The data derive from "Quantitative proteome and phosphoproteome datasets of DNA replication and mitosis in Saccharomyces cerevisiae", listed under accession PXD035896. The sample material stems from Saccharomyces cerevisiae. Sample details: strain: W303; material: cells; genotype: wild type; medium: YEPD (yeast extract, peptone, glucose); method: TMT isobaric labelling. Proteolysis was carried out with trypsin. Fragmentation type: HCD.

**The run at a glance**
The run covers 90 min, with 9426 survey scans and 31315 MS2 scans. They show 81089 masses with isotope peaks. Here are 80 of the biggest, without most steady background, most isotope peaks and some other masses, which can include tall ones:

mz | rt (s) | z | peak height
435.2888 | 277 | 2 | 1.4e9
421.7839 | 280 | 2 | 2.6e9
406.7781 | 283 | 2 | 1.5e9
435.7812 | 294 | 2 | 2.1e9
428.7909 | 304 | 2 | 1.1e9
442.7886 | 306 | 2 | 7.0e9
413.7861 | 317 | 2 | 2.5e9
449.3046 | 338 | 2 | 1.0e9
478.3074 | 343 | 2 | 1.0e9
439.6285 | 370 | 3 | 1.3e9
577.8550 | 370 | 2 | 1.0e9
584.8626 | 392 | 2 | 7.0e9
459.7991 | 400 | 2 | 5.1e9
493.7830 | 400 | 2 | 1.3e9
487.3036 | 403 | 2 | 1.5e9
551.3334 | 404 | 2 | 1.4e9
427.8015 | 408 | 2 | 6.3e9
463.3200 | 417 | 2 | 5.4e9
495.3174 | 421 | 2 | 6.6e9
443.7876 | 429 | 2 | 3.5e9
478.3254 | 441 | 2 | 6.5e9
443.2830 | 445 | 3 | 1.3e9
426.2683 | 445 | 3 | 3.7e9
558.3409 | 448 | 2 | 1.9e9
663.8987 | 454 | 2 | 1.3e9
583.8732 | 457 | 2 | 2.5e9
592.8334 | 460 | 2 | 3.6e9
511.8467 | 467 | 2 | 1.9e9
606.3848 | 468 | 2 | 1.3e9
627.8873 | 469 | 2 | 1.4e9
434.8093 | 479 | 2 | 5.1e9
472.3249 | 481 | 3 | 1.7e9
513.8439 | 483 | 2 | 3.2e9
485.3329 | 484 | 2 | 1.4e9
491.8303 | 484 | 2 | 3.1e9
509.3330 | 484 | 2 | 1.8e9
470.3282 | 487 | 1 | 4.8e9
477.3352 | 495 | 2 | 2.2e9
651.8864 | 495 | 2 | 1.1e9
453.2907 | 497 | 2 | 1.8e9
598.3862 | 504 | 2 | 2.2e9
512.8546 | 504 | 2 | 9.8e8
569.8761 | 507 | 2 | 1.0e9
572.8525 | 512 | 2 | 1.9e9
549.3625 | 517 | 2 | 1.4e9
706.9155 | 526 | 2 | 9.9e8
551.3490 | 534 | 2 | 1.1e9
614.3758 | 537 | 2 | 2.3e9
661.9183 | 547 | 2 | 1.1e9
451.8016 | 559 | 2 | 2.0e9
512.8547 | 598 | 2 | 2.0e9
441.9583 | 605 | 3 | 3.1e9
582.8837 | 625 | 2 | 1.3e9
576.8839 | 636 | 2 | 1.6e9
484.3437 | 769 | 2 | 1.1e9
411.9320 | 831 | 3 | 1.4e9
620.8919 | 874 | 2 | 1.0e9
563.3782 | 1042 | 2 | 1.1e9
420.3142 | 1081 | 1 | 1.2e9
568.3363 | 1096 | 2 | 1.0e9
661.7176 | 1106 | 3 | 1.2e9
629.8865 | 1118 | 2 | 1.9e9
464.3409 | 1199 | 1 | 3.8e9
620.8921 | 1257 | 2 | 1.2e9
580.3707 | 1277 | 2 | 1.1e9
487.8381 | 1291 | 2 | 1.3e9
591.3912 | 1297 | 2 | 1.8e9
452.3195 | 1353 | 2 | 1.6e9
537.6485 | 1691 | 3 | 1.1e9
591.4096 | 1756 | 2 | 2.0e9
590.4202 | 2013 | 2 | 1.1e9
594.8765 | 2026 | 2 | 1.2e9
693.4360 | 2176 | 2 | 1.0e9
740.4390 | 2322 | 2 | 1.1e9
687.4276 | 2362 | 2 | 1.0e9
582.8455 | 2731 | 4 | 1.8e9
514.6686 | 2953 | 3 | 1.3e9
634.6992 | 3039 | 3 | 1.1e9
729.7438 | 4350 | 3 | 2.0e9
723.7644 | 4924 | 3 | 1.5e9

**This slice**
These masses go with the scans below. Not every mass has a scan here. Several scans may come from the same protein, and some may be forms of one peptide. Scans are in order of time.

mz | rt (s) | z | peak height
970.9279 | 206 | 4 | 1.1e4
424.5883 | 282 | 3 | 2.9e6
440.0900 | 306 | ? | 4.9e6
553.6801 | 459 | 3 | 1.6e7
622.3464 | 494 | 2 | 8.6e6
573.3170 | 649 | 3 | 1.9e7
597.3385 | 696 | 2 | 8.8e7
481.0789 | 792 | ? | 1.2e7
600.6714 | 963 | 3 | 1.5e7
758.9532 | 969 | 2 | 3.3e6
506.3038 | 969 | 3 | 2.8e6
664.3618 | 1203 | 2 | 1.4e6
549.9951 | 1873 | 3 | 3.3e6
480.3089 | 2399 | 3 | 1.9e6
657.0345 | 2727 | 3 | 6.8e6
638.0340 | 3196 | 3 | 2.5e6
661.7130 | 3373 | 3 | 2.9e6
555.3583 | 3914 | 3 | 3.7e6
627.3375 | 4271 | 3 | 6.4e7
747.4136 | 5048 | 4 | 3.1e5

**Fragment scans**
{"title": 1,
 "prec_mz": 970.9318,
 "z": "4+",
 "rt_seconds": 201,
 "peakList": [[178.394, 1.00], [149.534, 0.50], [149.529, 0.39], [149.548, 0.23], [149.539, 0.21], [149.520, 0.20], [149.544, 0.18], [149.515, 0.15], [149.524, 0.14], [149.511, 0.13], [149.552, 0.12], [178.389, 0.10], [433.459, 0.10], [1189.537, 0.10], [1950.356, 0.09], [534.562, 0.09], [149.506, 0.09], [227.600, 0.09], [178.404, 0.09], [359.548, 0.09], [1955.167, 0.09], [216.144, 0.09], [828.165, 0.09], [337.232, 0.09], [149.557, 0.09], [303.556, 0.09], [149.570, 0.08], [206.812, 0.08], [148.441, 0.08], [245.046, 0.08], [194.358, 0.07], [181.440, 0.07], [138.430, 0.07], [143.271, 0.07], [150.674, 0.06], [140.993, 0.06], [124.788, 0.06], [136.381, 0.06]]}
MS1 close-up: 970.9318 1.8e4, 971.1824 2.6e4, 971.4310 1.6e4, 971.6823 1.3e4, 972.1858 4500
Suggested sequence: none found

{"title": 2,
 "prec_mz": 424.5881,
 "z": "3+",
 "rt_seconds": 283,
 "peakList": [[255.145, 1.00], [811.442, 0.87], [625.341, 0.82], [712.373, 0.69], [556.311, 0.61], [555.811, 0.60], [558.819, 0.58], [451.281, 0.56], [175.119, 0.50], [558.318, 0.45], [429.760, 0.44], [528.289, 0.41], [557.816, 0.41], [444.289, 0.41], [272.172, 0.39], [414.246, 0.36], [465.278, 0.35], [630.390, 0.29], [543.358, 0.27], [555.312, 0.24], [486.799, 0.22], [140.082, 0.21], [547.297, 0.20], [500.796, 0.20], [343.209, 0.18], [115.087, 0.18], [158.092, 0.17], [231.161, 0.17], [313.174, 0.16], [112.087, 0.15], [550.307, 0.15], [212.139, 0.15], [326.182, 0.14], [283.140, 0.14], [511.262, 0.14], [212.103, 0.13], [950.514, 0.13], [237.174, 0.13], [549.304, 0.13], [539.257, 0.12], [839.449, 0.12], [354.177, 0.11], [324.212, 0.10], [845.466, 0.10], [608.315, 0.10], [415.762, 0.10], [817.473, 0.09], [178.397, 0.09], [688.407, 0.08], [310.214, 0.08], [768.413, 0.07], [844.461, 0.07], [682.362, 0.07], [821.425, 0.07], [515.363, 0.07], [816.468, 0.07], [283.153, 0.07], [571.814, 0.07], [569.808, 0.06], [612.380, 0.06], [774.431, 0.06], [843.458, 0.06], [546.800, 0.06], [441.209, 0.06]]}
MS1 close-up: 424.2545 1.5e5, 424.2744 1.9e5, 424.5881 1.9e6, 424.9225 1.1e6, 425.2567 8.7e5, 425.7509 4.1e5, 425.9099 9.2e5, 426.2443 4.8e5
Suggested sequence: (+304.21)-RVSPNAAPR - 0.99
From: Nucleoporin NUP60 (NUP60, P39705)
Peak annotations:
m/z 112.087: immonium R-NH3
m/z 158.092: y(1)-NH3
m/z 175.119: y(1)
m/z 212.103: PN internal
m/z 231.161: b(1)++
m/z 255.145: y(2)-NH3
m/z 272.172: y(2)
m/z 283.140: PNA internal
m/z 313.174: y(6)++
m/z 324.212: b(3)++
m/z 326.182: y(3)-NH3
m/z 343.209: y(3)
m/z 354.177: PNAA internal
m/z 414.246: y(4)
m/z 429.760: b(5)++
m/z 465.278: b(6)++
m/z 500.796: b(7)++
m/z 511.262: y(5)-NH3
m/z 528.289: y(5)
m/z 543.358: b(2)-NH3
m/z 608.315: y(6)-NH3
m/z 625.341: y(6)
m/z 630.390: b(3)-NH3
m/z 712.373: y(7)
m/z 811.442: y(8)

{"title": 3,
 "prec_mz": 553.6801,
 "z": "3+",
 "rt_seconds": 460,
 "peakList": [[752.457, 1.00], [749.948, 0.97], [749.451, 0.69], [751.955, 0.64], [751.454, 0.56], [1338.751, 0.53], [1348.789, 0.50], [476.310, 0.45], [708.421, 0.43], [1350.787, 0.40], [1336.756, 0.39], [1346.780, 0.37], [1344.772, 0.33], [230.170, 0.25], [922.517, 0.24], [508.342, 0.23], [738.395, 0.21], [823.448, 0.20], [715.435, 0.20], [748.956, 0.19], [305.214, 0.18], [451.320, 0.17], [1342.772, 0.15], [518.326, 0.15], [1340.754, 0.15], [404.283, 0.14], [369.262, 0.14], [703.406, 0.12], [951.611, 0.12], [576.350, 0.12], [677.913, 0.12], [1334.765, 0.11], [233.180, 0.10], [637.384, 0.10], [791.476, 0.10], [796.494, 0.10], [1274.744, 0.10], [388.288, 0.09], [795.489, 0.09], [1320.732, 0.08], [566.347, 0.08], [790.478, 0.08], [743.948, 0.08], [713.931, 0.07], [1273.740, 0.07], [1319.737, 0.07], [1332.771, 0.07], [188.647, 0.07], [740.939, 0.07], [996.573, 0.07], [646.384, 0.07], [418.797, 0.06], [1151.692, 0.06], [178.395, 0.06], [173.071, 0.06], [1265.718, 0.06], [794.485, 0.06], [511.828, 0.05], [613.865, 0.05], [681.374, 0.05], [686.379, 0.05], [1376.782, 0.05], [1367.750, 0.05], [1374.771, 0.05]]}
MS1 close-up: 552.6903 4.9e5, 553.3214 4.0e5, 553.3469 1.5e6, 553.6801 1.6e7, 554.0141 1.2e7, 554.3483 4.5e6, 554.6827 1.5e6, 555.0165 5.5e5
Suggested sequence: (+304.21)-K(+304.21)VDAEGK(+304.21) - 0.99
From: Ubiquitin-ribosomal protein eS31 fusion protein (RPS31, P05759)
Peak annotations:
m/z 305.214: cleaved tag
m/z 369.262: b(1)++
m/z 418.797: b(2)++
m/z 451.320: y(1)
m/z 476.310: b(3)++
m/z 508.342: y(2)
m/z 511.828: b(4)++
m/z 576.350: b(5)++
m/z 637.384: y(3)
m/z 708.421: y(4)
m/z 823.448: y(5)
m/z 922.517: y(6)
m/z 951.611: b(3)
m/z 1151.692: b(5)

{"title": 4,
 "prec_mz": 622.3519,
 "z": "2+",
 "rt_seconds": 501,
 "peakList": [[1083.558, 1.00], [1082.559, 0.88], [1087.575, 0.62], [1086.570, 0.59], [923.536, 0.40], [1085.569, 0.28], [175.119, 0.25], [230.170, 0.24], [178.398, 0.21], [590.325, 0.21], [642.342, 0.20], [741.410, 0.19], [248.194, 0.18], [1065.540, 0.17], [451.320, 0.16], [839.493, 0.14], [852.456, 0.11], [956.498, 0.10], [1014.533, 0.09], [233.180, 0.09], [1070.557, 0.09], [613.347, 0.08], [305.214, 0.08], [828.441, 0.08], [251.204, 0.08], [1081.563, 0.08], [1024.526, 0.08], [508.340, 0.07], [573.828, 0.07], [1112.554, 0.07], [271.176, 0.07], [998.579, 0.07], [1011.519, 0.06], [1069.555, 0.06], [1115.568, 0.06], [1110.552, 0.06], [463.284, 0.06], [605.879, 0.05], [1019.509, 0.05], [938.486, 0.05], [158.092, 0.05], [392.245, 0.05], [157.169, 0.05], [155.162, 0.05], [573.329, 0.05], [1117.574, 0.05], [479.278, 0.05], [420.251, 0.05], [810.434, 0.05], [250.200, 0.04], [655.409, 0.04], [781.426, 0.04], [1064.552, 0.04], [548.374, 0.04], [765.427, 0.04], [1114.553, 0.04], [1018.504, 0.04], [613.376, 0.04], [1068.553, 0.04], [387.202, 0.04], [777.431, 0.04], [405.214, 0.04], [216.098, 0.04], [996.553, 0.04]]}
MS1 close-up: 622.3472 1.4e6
Suggested sequence: (+304.21)-SSYVSQIR - 0.99
From: Nucleoporin NUP60 (NUP60, P39705)
Peak annotations:
m/z 158.092: y(1)-NH3
m/z 175.119: y(1)
m/z 271.176: y(2)-NH3
m/z 305.214: cleaved tag
m/z 392.245: b(1)
m/z 479.278: b(2)
m/z 613.347: p-H2O++
m/z 642.342: b(3)
m/z 741.410: b(4)
m/z 765.427: y(6)
m/z 810.434: b(5)-H2O
m/z 828.441: b(5)
m/z 852.456: y(7)
m/z 938.486: b(6)-H2O
m/z 956.498: b(6)

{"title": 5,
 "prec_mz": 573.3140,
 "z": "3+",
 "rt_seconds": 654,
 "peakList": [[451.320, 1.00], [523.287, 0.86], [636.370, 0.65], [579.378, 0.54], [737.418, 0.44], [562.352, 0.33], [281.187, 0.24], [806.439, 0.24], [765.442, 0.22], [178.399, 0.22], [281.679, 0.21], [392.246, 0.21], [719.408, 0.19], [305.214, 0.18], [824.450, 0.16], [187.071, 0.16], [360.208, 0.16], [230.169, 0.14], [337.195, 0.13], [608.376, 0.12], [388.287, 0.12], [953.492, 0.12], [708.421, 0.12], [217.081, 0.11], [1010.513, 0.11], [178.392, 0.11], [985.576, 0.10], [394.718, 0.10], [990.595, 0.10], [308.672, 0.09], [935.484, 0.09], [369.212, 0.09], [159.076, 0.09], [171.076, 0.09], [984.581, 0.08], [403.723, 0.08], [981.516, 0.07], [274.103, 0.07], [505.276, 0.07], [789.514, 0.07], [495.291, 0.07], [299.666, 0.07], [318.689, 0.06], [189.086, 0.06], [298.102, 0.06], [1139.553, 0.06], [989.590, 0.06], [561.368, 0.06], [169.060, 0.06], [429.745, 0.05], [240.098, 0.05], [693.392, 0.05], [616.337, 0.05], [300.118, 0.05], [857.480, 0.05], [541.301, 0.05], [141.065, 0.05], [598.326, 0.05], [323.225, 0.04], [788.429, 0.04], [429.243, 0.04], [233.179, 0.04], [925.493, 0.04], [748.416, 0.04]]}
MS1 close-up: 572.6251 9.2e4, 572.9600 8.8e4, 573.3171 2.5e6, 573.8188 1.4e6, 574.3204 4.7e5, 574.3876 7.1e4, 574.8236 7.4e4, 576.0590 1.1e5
Suggested sequence: (+304.21)-SMITSEGEQK(+304.21) - 0.99
From: Nucleoporin NUP60 (NUP60, P39705)
Peak annotations:
m/z 159.076: EG-CO internal
m/z 169.060: EG-H2O internal
m/z 171.076: TS-H2O internal
m/z 187.071: EG internal
m/z 189.086: TS internal
m/z 217.081: SE internal
m/z 274.103: SEG internal
m/z 281.679: y(2)-NH3++
m/z 305.214: cleaved tag
m/z 392.246: b(1)
m/z 451.320: y(1)
m/z 495.291: a(2)
m/z 505.276: b(2)-H2O
m/z 523.287: b(2)
m/z 561.368: y(2)-H2O
m/z 562.352: y(2)-NH3
m/z 579.378: y(2)
m/z 598.326: y(8)++
m/z 608.376: a(3)
m/z 636.370: b(3)
m/z 708.421: y(3)
m/z 719.408: b(4)-H2O
m/z 737.418: b(4)
m/z 748.416: y(4)-NH3
m/z 765.442: y(4)
m/z 806.439: b(5)-H2O
m/z 824.450: b(5)
m/z 925.493: a(6)
m/z 935.484: b(6)-H2O
m/z 953.492: b(6)
m/z 981.516: y(6)
m/z 1010.513: b(7)
m/z 1139.553: b(8)

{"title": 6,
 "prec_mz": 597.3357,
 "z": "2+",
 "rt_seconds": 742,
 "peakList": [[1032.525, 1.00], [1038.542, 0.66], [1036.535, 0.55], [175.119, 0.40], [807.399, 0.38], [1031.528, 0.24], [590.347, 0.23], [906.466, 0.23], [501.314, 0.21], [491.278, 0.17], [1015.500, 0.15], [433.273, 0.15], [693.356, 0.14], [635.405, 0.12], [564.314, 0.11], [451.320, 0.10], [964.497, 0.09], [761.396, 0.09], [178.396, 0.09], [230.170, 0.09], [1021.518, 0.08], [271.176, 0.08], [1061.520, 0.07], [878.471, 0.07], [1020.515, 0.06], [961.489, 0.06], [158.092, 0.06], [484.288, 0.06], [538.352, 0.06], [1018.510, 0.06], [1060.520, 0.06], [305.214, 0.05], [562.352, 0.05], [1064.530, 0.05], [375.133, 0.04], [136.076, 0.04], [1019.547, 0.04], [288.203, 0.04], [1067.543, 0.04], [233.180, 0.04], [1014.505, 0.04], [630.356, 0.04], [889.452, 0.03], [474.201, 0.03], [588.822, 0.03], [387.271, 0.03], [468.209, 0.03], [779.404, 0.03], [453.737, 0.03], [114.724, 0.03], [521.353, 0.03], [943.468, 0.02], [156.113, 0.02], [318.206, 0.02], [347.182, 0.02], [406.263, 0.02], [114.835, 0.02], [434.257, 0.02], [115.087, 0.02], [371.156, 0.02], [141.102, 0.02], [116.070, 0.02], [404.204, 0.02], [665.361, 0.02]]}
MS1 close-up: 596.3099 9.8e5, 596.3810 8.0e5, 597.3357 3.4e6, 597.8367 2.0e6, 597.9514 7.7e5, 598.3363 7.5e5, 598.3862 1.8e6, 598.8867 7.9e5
Suggested sequence: (+304.21)-QMENVLR - 0.99
From: Eukaryotic translation initiation factor 2 subunit beta (SUI3, P09064)
Peak annotations:
m/z 158.092: y(1)-NH3
m/z 175.119: y(1)
m/z 271.176: y(2)-NH3
m/z 288.203: y(2)
m/z 305.214: cleaved tag
m/z 375.133: MEN internal
m/z 387.271: y(3)
m/z 433.273: b(1)
m/z 474.201: MENV internal
m/z 484.288: y(4)-NH3
m/z 501.314: y(4)
m/z 564.314: b(2)
m/z 588.822: p-NH3++
m/z 630.356: y(5)
m/z 665.361: a(3)
m/z 693.356: b(3)
m/z 761.396: y(6)
m/z 779.404: a(4)
m/z 807.399: b(4)
m/z 878.471: a(5)
m/z 906.466: b(5)
m/z 1019.547: b(6)

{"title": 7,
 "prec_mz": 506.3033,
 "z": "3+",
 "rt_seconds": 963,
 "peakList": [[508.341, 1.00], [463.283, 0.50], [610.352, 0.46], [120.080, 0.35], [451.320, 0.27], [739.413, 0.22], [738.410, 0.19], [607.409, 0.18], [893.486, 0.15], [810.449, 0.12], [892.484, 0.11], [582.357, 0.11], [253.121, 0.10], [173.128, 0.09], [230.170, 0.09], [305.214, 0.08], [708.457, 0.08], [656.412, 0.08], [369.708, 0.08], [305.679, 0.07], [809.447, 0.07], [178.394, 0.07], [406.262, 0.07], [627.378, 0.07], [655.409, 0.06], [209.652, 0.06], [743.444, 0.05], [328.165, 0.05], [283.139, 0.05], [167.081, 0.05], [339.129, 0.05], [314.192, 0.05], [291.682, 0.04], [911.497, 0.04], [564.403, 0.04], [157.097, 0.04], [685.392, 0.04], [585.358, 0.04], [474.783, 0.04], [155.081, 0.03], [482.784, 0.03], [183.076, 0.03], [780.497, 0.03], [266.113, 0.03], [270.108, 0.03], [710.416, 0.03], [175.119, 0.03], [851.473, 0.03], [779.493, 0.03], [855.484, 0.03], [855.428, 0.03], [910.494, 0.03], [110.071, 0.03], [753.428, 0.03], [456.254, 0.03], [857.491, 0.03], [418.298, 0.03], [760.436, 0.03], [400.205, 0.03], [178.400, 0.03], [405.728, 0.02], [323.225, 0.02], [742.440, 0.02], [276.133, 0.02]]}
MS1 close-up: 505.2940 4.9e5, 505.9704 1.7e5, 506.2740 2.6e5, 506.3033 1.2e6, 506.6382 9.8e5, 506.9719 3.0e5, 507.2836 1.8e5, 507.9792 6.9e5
Suggested sequence: (+304.21)-TGFQATVGK(+304.21) - 0.99
From: Eukaryotic translation initiation factor 2 subunit beta (SUI3, P09064)
Peak annotations:
m/z 120.080: immonium F
m/z 157.097: VG internal
m/z 276.133: FQ internal
m/z 305.214: cleaved tag
m/z 406.262: b(1)
m/z 451.320: y(1)
m/z 463.283: b(2)
m/z 508.341: y(2)
m/z 582.357: a(3)
m/z 607.409: y(3)
m/z 610.352: b(3)
m/z 708.457: y(4)
m/z 710.416: a(4)
m/z 738.410: b(4)
m/z 779.493: y(5)
m/z 809.447: b(5)
m/z 892.484: b(6)-H2O
m/z 910.494: b(6)

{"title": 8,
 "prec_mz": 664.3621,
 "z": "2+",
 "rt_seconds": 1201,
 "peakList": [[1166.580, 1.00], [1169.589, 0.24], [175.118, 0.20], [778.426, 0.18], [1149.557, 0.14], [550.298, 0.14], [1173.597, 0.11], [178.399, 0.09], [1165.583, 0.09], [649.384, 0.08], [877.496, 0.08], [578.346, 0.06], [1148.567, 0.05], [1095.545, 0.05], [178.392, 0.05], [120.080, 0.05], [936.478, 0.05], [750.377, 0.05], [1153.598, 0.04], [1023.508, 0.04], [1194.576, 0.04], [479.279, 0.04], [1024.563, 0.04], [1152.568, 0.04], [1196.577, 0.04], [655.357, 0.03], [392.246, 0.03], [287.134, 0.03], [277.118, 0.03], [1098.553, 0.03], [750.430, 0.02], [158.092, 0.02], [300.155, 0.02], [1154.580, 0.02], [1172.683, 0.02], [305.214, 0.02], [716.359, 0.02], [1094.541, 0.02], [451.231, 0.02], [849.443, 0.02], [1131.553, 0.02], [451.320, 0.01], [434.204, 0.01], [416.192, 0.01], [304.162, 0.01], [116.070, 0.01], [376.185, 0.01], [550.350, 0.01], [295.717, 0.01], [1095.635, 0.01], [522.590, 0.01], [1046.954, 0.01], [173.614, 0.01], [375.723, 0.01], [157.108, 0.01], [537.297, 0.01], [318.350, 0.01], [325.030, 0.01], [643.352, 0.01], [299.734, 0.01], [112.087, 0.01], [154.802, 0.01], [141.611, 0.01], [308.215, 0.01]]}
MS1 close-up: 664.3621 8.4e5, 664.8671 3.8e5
Suggested sequence: (+304.21)-SSGELIDFR - 0.30
From: ATP-dependent DNA helicase MER3 (HFM1, P51979), if the peptide is right
Peak annotations:
m/z 112.087: immonium R-NH3
m/z 120.080: immonium F
m/z 157.108: y(1)-H2O
m/z 158.092: y(1)-NH3
m/z 175.118: y(1)
m/z 300.155: GEL internal
m/z 305.214: cleaved tag
m/z 376.185: IDF internal
m/z 392.246: b(1)
m/z 479.279: b(2)
m/z 550.298: y(4)
m/z 655.357: p-H2O++
m/z 750.430: a(5)
m/z 778.426: b(5)
m/z 849.443: y(7)
m/z 936.478: y(8)
m/z 1153.598: b(8)

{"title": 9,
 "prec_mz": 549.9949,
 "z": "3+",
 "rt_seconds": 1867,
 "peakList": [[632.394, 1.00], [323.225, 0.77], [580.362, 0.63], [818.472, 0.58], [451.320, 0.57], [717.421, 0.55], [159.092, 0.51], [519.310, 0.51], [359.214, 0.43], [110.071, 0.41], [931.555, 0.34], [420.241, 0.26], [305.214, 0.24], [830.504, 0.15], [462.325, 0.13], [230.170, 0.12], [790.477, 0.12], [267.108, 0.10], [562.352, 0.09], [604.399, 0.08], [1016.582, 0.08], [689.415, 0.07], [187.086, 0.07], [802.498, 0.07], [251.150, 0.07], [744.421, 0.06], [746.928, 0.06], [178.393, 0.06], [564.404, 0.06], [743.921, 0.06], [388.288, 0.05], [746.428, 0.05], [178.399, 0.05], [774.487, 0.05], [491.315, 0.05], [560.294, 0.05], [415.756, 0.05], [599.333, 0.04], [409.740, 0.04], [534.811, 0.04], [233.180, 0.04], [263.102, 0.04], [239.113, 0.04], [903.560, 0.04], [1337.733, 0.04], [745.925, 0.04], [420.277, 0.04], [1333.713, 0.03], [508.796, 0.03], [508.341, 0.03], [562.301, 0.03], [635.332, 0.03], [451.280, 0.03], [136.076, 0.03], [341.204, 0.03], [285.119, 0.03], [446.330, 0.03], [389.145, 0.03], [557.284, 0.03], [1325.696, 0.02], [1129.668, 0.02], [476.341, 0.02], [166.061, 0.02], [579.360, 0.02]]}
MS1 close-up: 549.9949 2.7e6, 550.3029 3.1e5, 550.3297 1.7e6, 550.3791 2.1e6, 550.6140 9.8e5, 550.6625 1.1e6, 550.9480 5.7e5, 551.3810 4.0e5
Suggested sequence: (+304.21)-DVIWLHEK(+304.21) - 0.99
From: V-type proton ATPase subunit H (VMA13, P41807)
Peak annotations:
m/z 110.071: immonium H
m/z 159.092: immonium W
m/z 239.113: HE-CO internal
m/z 251.150: LH internal
m/z 267.108: HE internal
m/z 305.214: cleaved tag
m/z 359.214: y(3)++
m/z 415.756: y(4)++
m/z 420.241: b(1)
m/z 451.320: y(1)
m/z 491.315: a(2)
m/z 508.796: y(5)++
m/z 519.310: b(2)
m/z 534.811: b(6)++
m/z 562.352: y(2)-H2O
m/z 580.362: y(2)
m/z 599.333: b(7)++
m/z 604.399: a(3)
m/z 632.394: b(3)
m/z 717.421: y(3)
m/z 790.477: a(4)
m/z 818.472: b(4)
m/z 830.504: y(4)
m/z 903.560: a(5)
m/z 931.555: b(5)
m/z 1016.582: y(5)
m/z 1129.668: y(6)

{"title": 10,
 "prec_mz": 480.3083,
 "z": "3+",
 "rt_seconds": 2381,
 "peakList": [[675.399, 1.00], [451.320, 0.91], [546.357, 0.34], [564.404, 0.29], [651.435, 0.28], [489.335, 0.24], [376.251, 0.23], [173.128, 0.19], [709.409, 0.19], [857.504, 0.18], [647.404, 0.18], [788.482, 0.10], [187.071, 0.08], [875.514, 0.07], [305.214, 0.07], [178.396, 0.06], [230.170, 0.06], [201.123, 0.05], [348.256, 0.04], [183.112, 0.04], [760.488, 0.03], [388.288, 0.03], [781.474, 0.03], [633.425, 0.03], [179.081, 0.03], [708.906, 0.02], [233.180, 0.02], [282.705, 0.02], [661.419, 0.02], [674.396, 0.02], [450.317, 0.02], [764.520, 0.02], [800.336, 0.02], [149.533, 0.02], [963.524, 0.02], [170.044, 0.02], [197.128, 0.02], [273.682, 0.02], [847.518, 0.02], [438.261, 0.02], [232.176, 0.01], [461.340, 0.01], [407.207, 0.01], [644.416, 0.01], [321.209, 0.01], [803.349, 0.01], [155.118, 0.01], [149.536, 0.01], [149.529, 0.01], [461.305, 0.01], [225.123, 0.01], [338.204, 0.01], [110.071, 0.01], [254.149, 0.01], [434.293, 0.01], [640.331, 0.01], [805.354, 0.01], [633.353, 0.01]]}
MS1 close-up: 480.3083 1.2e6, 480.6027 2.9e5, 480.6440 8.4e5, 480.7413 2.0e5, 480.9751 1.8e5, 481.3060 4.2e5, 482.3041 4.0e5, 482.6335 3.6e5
Suggested sequence: (+304.21)-ALGELSLK(+304.21) - 0.99
From: Eukaryotic translation initiation factor 2 subunit beta (SUI3, P09064) (or a close relative)
Peak annotations:
m/z 173.128: LS-CO internal
m/z 183.112: LS-H2O internal
m/z 187.071: GE internal
m/z 201.123: LS internal
m/z 282.705: y(2)++
m/z 305.214: cleaved tag
m/z 348.256: a(1)
m/z 376.251: b(1)
m/z 434.293: y(1)-NH3
m/z 451.320: y(1)
m/z 461.340: a(2)
m/z 489.335: b(2)
m/z 546.357: b(3)
m/z 564.404: y(2)
m/z 633.425: y(3)-H2O
m/z 647.404: a(4)
m/z 651.435: y(3)
m/z 675.399: b(4)
m/z 760.488: a(5)
m/z 764.520: y(4)
m/z 788.482: b(5)
m/z 847.518: a(6)
m/z 857.504: b(6)-H2O
m/z 875.514: b(6)

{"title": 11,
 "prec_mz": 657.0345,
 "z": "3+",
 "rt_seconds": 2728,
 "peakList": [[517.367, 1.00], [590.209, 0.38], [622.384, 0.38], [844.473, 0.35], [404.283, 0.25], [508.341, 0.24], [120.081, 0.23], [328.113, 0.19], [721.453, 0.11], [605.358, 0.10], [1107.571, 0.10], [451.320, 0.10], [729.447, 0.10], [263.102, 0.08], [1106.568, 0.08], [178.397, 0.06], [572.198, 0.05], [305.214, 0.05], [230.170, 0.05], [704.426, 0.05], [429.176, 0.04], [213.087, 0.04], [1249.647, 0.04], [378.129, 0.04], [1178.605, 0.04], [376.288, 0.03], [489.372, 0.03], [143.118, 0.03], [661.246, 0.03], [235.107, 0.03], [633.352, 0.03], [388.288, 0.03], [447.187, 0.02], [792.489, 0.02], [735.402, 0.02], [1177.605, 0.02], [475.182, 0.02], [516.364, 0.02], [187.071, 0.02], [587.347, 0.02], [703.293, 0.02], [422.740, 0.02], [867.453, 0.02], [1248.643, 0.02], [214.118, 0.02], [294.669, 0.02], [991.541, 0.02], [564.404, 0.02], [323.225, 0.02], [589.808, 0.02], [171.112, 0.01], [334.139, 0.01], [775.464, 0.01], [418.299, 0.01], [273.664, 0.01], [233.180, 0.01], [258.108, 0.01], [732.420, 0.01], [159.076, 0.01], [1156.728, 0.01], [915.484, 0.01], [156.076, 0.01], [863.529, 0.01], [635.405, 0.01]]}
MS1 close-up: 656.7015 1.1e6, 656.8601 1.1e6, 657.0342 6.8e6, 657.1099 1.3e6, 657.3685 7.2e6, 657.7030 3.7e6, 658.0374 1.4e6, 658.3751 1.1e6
Suggested sequence: (+304.21)-VIPDDFDAAVNGK(+304.21) - 0.99
From: Eukaryotic translation initiation factor 2 subunit beta (SUI3, P09064)
Peak annotations:
m/z 120.081: immonium F
m/z 143.118: AV-CO internal
m/z 159.076: DA-CO internal
m/z 171.112: AV internal
m/z 187.071: DA internal
m/z 213.087: PD internal
m/z 214.118: VN internal
m/z 235.107: DF-CO internal
m/z 258.108: DAA internal
m/z 263.102: DF internal
m/z 305.214: cleaved tag
m/z 328.113: PDD internal
m/z 334.139: FDA internal
m/z 376.288: a(1)
m/z 378.129: DDF internal
m/z 404.283: b(1)
m/z 451.320: y(1)
m/z 475.182: PDDF internal
m/z 489.372: a(2)
m/z 508.341: y(2)
m/z 517.367: b(2)
m/z 590.209: PDDFD internal
m/z 605.358: y(3)-NH3
m/z 622.384: y(3)
m/z 661.246: PDDFDA internal
m/z 704.426: y(4)-NH3
m/z 721.453: y(4)
m/z 729.447: b(4)
m/z 775.464: y(5)-NH3
m/z 792.489: y(5)
m/z 844.473: b(5)
m/z 863.529: y(6)
m/z 991.541: b(6)
m/z 1106.568: b(7)
m/z 1107.571: b(7) isotope
m/z 1177.605: b(8)
m/z 1248.643: b(9)

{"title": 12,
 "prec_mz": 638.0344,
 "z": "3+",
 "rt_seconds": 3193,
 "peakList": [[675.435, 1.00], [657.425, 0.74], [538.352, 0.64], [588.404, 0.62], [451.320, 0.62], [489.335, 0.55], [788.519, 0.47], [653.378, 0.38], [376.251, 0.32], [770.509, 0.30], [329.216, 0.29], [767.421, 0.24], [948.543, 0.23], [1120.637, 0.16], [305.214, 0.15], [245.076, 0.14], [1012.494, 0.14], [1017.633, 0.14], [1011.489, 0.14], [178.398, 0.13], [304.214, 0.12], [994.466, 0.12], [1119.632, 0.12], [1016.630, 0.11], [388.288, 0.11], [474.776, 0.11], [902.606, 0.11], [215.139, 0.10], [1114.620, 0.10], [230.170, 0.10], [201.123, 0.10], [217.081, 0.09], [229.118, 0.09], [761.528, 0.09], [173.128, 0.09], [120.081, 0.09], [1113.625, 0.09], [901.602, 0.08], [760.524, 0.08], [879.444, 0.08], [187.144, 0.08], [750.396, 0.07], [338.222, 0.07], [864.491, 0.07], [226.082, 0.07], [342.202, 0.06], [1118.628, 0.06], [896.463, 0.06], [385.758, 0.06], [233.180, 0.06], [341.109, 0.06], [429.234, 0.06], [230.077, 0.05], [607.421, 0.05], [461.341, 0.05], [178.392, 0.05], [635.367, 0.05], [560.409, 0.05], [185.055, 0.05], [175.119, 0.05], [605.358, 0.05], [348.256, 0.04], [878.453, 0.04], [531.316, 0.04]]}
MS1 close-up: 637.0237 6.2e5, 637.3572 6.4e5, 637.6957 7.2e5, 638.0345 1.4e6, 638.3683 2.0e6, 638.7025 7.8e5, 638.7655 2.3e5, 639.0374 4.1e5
Suggested sequence: (+304.21)-ALVSLLDENDSK(+304.21) - 0.99
From: Nucleoporin NUP60 (NUP60, P39705)
Peak annotations:
m/z 173.128: SL-CO internal
m/z 201.123: SL internal
m/z 217.081: DE-CO internal
m/z 229.118: LD internal
m/z 230.077: ND internal
m/z 245.076: DE internal
m/z 305.214: cleaved tag
m/z 342.202: LLD internal
m/z 348.256: a(1)
m/z 376.251: b(1)
m/z 429.234: SLLD internal
m/z 451.320: y(1)
m/z 461.341: a(2)
m/z 489.335: b(2)
m/z 538.352: y(2)
m/z 560.409: a(3)
m/z 588.404: b(3)
m/z 635.367: y(3)-H2O
m/z 653.378: y(3)
m/z 657.425: b(4)-H2O
m/z 675.435: b(4)
m/z 750.396: y(4)-NH3
m/z 760.524: a(5)
m/z 767.421: y(4)
m/z 770.509: b(5)-H2O
m/z 788.519: b(5)
m/z 878.453: y(5)-H2O
m/z 879.444: y(5)-NH3
m/z 896.463: y(5)
m/z 901.602: b(6)
m/z 994.466: y(6)-NH3
m/z 1011.489: y(6)
m/z 1012.494: y(6) isotope
m/z 1016.630: b(7)
m/z 1017.633: b(7) isotope

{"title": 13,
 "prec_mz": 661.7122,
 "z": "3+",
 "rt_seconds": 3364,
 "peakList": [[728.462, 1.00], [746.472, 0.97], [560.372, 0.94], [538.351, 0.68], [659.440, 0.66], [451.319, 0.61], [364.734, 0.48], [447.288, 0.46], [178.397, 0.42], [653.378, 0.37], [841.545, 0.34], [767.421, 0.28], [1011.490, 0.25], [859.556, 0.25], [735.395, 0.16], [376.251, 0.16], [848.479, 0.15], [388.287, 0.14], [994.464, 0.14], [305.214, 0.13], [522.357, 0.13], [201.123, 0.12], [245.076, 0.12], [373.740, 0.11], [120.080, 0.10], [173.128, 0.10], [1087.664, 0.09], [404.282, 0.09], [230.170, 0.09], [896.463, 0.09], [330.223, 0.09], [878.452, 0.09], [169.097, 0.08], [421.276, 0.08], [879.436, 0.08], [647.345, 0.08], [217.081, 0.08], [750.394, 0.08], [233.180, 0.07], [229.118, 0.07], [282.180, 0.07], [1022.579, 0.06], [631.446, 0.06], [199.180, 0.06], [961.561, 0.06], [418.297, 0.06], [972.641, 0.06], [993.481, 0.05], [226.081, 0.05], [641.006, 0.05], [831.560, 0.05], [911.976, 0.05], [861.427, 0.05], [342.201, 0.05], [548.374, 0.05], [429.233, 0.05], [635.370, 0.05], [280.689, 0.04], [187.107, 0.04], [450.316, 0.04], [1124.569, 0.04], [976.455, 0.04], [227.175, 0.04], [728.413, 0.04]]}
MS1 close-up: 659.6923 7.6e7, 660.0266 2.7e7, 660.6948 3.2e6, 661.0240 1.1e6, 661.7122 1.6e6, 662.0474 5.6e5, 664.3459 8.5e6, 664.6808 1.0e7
Compared with scan 12, this peptide measures about 71.03 Da heavier. Shared peaks include that scan's b(1), y(1), y(2), y(3), y(4), y(5) and y(6). Shifted by that mass: that scan's b(2) to 560.372 (b(3) here), b(3) to 659.440 (b(4) here), b(4) to 746.472 (b(5) here), b(5) to 859.556 (b(6) here), b(6) to 972.641 (b(7) here).
Suggested sequence: (+304.21)-AALVSLLDENDSK(+304.21) - 0.99
From: Nucleoporin NUP60 (NUP60, P39705)
Peak annotations:
m/z 169.097: VS-H2O internal
m/z 173.128: SL-CO internal
m/z 187.107: VS internal
m/z 199.180: LL-CO internal
m/z 201.123: SL internal
m/z 217.081: DE-CO internal
m/z 227.175: LL internal
m/z 229.118: LD internal
m/z 245.076: DE internal
m/z 305.214: cleaved tag
m/z 342.201: LLD internal
m/z 376.251: b(1)
m/z 429.233: SLLD internal
m/z 447.288: b(2)
m/z 451.319: y(1)
m/z 538.351: y(2)
m/z 560.372: b(3)
m/z 631.446: a(4)
m/z 635.370: y(3)-H2O
m/z 653.378: y(3)
m/z 659.440: b(4)
m/z 728.462: b(5)-H2O
m/z 746.472: b(5)
m/z 750.394: y(4)-NH3
m/z 767.421: y(4)
m/z 831.560: a(6)
m/z 841.545: b(6)-H2O
m/z 859.556: b(6)
m/z 878.452: y(5)-H2O
m/z 879.436: y(5)-NH3
m/z 896.463: y(5)
m/z 972.641: b(7)
m/z 993.481: y(6)-H2O
m/z 994.464: y(6)-NH3
m/z 1011.490: y(6)
m/z 1087.664: b(8)
m/z 1124.569: y(7)

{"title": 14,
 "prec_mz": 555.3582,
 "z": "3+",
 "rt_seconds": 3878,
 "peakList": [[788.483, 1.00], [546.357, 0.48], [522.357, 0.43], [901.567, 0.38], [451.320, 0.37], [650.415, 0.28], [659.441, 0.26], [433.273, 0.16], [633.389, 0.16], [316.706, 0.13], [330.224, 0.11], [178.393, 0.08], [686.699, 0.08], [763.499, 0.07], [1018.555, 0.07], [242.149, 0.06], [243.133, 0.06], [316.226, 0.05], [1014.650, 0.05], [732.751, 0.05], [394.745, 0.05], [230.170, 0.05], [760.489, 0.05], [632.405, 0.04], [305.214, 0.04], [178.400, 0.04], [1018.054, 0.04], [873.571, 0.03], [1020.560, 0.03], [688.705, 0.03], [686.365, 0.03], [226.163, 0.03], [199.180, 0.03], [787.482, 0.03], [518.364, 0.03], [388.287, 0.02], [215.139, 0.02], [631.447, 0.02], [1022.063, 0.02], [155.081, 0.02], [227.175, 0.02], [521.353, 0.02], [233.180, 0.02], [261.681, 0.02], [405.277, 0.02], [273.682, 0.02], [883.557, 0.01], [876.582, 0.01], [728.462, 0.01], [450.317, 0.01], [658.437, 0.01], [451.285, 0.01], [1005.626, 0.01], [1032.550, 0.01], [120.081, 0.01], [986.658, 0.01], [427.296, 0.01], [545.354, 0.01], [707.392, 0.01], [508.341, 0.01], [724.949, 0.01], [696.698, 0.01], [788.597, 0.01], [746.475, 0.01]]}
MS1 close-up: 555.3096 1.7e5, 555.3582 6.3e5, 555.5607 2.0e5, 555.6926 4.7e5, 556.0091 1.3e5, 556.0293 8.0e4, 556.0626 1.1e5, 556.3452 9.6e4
Suggested sequence: (+304.21)-QLIELLQAK(+304.21) - 0.99
From: V-type proton ATPase subunit H (VMA13, P41807)
Peak annotations:
m/z 199.180: LI-CO internal
m/z 215.139: IE-CO internal
m/z 226.163: y(1)++
m/z 227.175: LI internal
m/z 242.149: LQ internal
m/z 243.133: IE internal
m/z 261.681: y(2)++
m/z 305.214: cleaved tag
m/z 405.277: a(1)
m/z 433.273: b(1)
m/z 451.320: y(1)
m/z 518.364: a(2)
m/z 522.357: y(2)
m/z 546.357: b(2)
m/z 631.447: a(3)
m/z 632.405: y(3)-H2O
m/z 633.389: y(3)-NH3
m/z 650.415: y(3)
m/z 659.441: b(3)
m/z 746.475: y(4)-NH3
m/z 760.489: a(4)
m/z 763.499: y(4)
m/z 788.483: b(4)
m/z 873.571: a(5)
m/z 876.582: y(5)
m/z 883.557: b(5)-H2O
m/z 901.567: b(5)
m/z 986.658: a(6)
m/z 1005.626: y(6)
m/z 1014.650: b(6)

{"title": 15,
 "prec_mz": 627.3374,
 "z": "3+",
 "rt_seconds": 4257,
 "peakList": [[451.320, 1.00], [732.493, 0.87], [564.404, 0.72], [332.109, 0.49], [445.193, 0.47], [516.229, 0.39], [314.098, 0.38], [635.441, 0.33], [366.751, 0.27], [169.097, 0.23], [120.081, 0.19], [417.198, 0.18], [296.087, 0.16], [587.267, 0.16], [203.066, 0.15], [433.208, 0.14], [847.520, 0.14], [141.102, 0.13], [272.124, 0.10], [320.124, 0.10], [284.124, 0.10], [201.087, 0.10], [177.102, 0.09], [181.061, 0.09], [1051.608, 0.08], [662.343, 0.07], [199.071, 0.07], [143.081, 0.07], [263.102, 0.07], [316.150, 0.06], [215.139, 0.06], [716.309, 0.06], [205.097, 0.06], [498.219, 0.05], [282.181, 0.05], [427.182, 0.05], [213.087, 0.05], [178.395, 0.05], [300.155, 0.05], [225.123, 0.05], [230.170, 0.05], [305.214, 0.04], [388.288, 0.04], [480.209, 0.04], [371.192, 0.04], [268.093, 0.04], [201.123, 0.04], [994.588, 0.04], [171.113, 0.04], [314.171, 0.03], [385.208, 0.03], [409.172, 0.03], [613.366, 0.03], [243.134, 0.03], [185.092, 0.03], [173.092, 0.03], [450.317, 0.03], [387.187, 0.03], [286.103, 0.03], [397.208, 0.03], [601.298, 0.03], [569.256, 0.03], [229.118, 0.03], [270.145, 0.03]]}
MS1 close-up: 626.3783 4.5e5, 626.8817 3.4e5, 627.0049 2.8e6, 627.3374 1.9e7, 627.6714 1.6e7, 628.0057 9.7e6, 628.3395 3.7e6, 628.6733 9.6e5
Suggested sequence: (+42.01)-SSDLAAELGFDPALK(+304.21) - 0.99
From: Eukaryotic translation initiation factor 2 subunit beta (SUI3, P09064)
Peak annotations:
m/z 120.081: immonium F
m/z 141.102: PA-CO internal
m/z 143.081: AA internal
m/z 169.097: PA internal
m/z 171.113: LG internal
m/z 173.092: AE-CO internal
m/z 177.102: GF-CO internal
m/z 185.092: DP-CO internal
m/z 199.071: b(2)-H2O
m/z 201.087: AE internal
m/z 201.123: DL-CO internal
m/z 203.066: SD internal
m/z 205.097: GF internal
m/z 213.087: DP internal
m/z 215.139: EL-CO internal
m/z 225.123: EL-H2O internal
m/z 229.118: DL internal
m/z 243.134: EL internal
m/z 263.102: FD internal
m/z 272.124: AAE internal
m/z 282.181: PAL internal
m/z 284.124: DPA internal
m/z 300.155: DLA internal
m/z 305.214: cleaved tag
m/z 314.098: b(3)-H2O
m/z 314.171: AEL internal
m/z 316.150: SDL internal
m/z 320.124: GFD internal
m/z 332.109: b(3)
m/z 366.751: y(4)++
m/z 371.192: DLAA internal
m/z 385.208: LAAE internal
m/z 387.187: SDLA internal
m/z 397.208: DPAL internal
m/z 417.198: a(4)
m/z 427.182: b(4)-H2O
m/z 433.208: LGFD internal
m/z 445.193: b(4)
m/z 451.320: y(1)
m/z 498.219: b(5)-H2O
m/z 516.229: b(5)
m/z 564.404: y(2)
m/z 569.256: b(6)-H2O
m/z 587.267: b(6)
m/z 635.441: y(3)
m/z 716.309: b(7)
m/z 732.493: y(4)
m/z 847.520: y(5)
m/z 994.588: y(6)
m/z 1051.608: y(7)

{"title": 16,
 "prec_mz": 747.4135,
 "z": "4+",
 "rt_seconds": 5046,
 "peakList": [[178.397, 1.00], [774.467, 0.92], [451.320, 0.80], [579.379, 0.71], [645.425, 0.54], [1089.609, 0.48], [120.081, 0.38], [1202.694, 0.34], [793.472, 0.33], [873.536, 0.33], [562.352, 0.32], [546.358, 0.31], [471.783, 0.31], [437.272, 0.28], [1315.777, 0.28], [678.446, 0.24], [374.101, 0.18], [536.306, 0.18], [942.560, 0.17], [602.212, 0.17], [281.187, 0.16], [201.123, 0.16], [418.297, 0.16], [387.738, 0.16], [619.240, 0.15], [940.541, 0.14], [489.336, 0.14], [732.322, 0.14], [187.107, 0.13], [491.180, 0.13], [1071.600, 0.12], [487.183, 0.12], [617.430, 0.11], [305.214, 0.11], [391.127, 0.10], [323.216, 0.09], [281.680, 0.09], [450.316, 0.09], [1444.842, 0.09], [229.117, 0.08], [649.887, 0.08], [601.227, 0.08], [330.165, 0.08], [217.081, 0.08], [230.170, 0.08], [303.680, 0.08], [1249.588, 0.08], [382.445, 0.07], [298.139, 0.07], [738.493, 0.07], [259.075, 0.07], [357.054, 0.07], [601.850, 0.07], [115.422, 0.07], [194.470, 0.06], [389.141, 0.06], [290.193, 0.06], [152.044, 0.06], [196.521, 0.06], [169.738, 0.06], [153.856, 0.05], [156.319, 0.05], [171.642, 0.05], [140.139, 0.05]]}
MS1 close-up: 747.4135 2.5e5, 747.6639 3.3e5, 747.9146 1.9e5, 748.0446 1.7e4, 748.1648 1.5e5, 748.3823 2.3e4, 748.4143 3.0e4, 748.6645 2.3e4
Suggested sequence: (+304.21)-LAGVEVSELIQM(+15.99)DLDLFDVQK(+304.21) - 0.99
From: Vacuolar aminopeptidase 1 (APE1, P14904)
Peak annotations:
m/z 120.081: immonium F
m/z 187.107: VS internal
m/z 201.123: VE-CO internal
m/z 217.081: SE internal
m/z 229.117: VE internal
m/z 281.680: y(2)-NH3++
m/z 290.193: y(2)++
m/z 305.214: cleaved tag
m/z 330.165: SEL internal
m/z 391.127: QM(+15.99)D internal
m/z 418.297: b(1)
m/z 451.320: y(1)
m/z 489.336: b(2)
m/z 491.180: M(+15.99)DLD internal
m/z 546.358: b(3)
m/z 562.352: y(2)-NH3
m/z 579.379: y(2)
m/z 617.430: a(4)
m/z 645.425: b(4)
m/z 678.446: y(3)
m/z 774.467: b(5)
m/z 793.472: y(4)
m/z 873.536: b(6)
m/z 940.541: y(5)
m/z 942.560: b(7)-H2O
m/z 1071.600: b(8)-H2O
m/z 1089.609: b(8)
m/z 1202.694: b(9)
m/z 1315.777: b(10)

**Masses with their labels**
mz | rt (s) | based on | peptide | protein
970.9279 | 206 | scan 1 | unknown | -
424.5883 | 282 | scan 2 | (+304.21)-RVSPNAAPR | NUP60
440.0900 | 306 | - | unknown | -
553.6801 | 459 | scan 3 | (+304.21)-K(+304.21)VDAEGK(+304.21) | RPS31
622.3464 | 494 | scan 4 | (+304.21)-SSYVSQIR | NUP60
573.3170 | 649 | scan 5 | (+304.21)-SMITSEGEQK(+304.21) | NUP60
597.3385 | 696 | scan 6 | (+304.21)-QMENVLR | SUI3
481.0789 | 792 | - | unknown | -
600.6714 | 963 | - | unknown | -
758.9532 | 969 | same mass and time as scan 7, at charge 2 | (+304.21)-TGFQATVGK(+304.21) | SUI3
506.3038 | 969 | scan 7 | (+304.21)-TGFQATVGK(+304.21) | SUI3
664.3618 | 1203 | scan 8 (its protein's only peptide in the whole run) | (+304.21)-SSGELIDFR (only a guess) | HFM1, if the peptide is right (rests on one peptide)
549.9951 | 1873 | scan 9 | (+304.21)-DVIWLHEK(+304.21) | VMA13
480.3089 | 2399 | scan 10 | (+304.21)-ALGELSLK(+304.21) | SUI3 (or a close relative)
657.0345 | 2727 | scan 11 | (+304.21)-VIPDDFDAAVNGK(+304.21) | SUI3
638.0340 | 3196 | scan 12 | (+304.21)-ALVSLLDENDSK(+304.21) | NUP60
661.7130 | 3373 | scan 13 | (+304.21)-AALVSLLDENDSK(+304.21) | NUP60
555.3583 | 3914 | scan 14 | (+304.21)-QLIELLQAK(+304.21) | VMA13
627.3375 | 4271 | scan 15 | (+42.01)-SSDLAAELGFDPALK(+304.21) | SUI3
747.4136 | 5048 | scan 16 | (+304.21)-LAGVEVSELIQM(+15.99)DLDLFDVQK(+304.21) | APE1

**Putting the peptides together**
- Scans 2, 4, 5, 12 and 13: 5 peptides of Nucleoporin NUP60 (NUP60, P39705). These scans cover residues 152-161, 274-286, 299-306 and 310-318 of its 539 residues.
- Scans 6, 7, 10, 11 and 15: 5 peptides of Eukaryotic translation initiation factor 2 subunit beta (SUI3, P09064). These scans cover residues 2-16, 24-36, 75-82, 221-227 and 273-281 of its 285 residues. 1 of the peptides could also come from a close relative.
- Scans 9 and 14: 2 peptides of V-type proton ATPase subunit H (VMA13, P41807). These scans cover residues 201-208 and 397-405 of its 478 residues.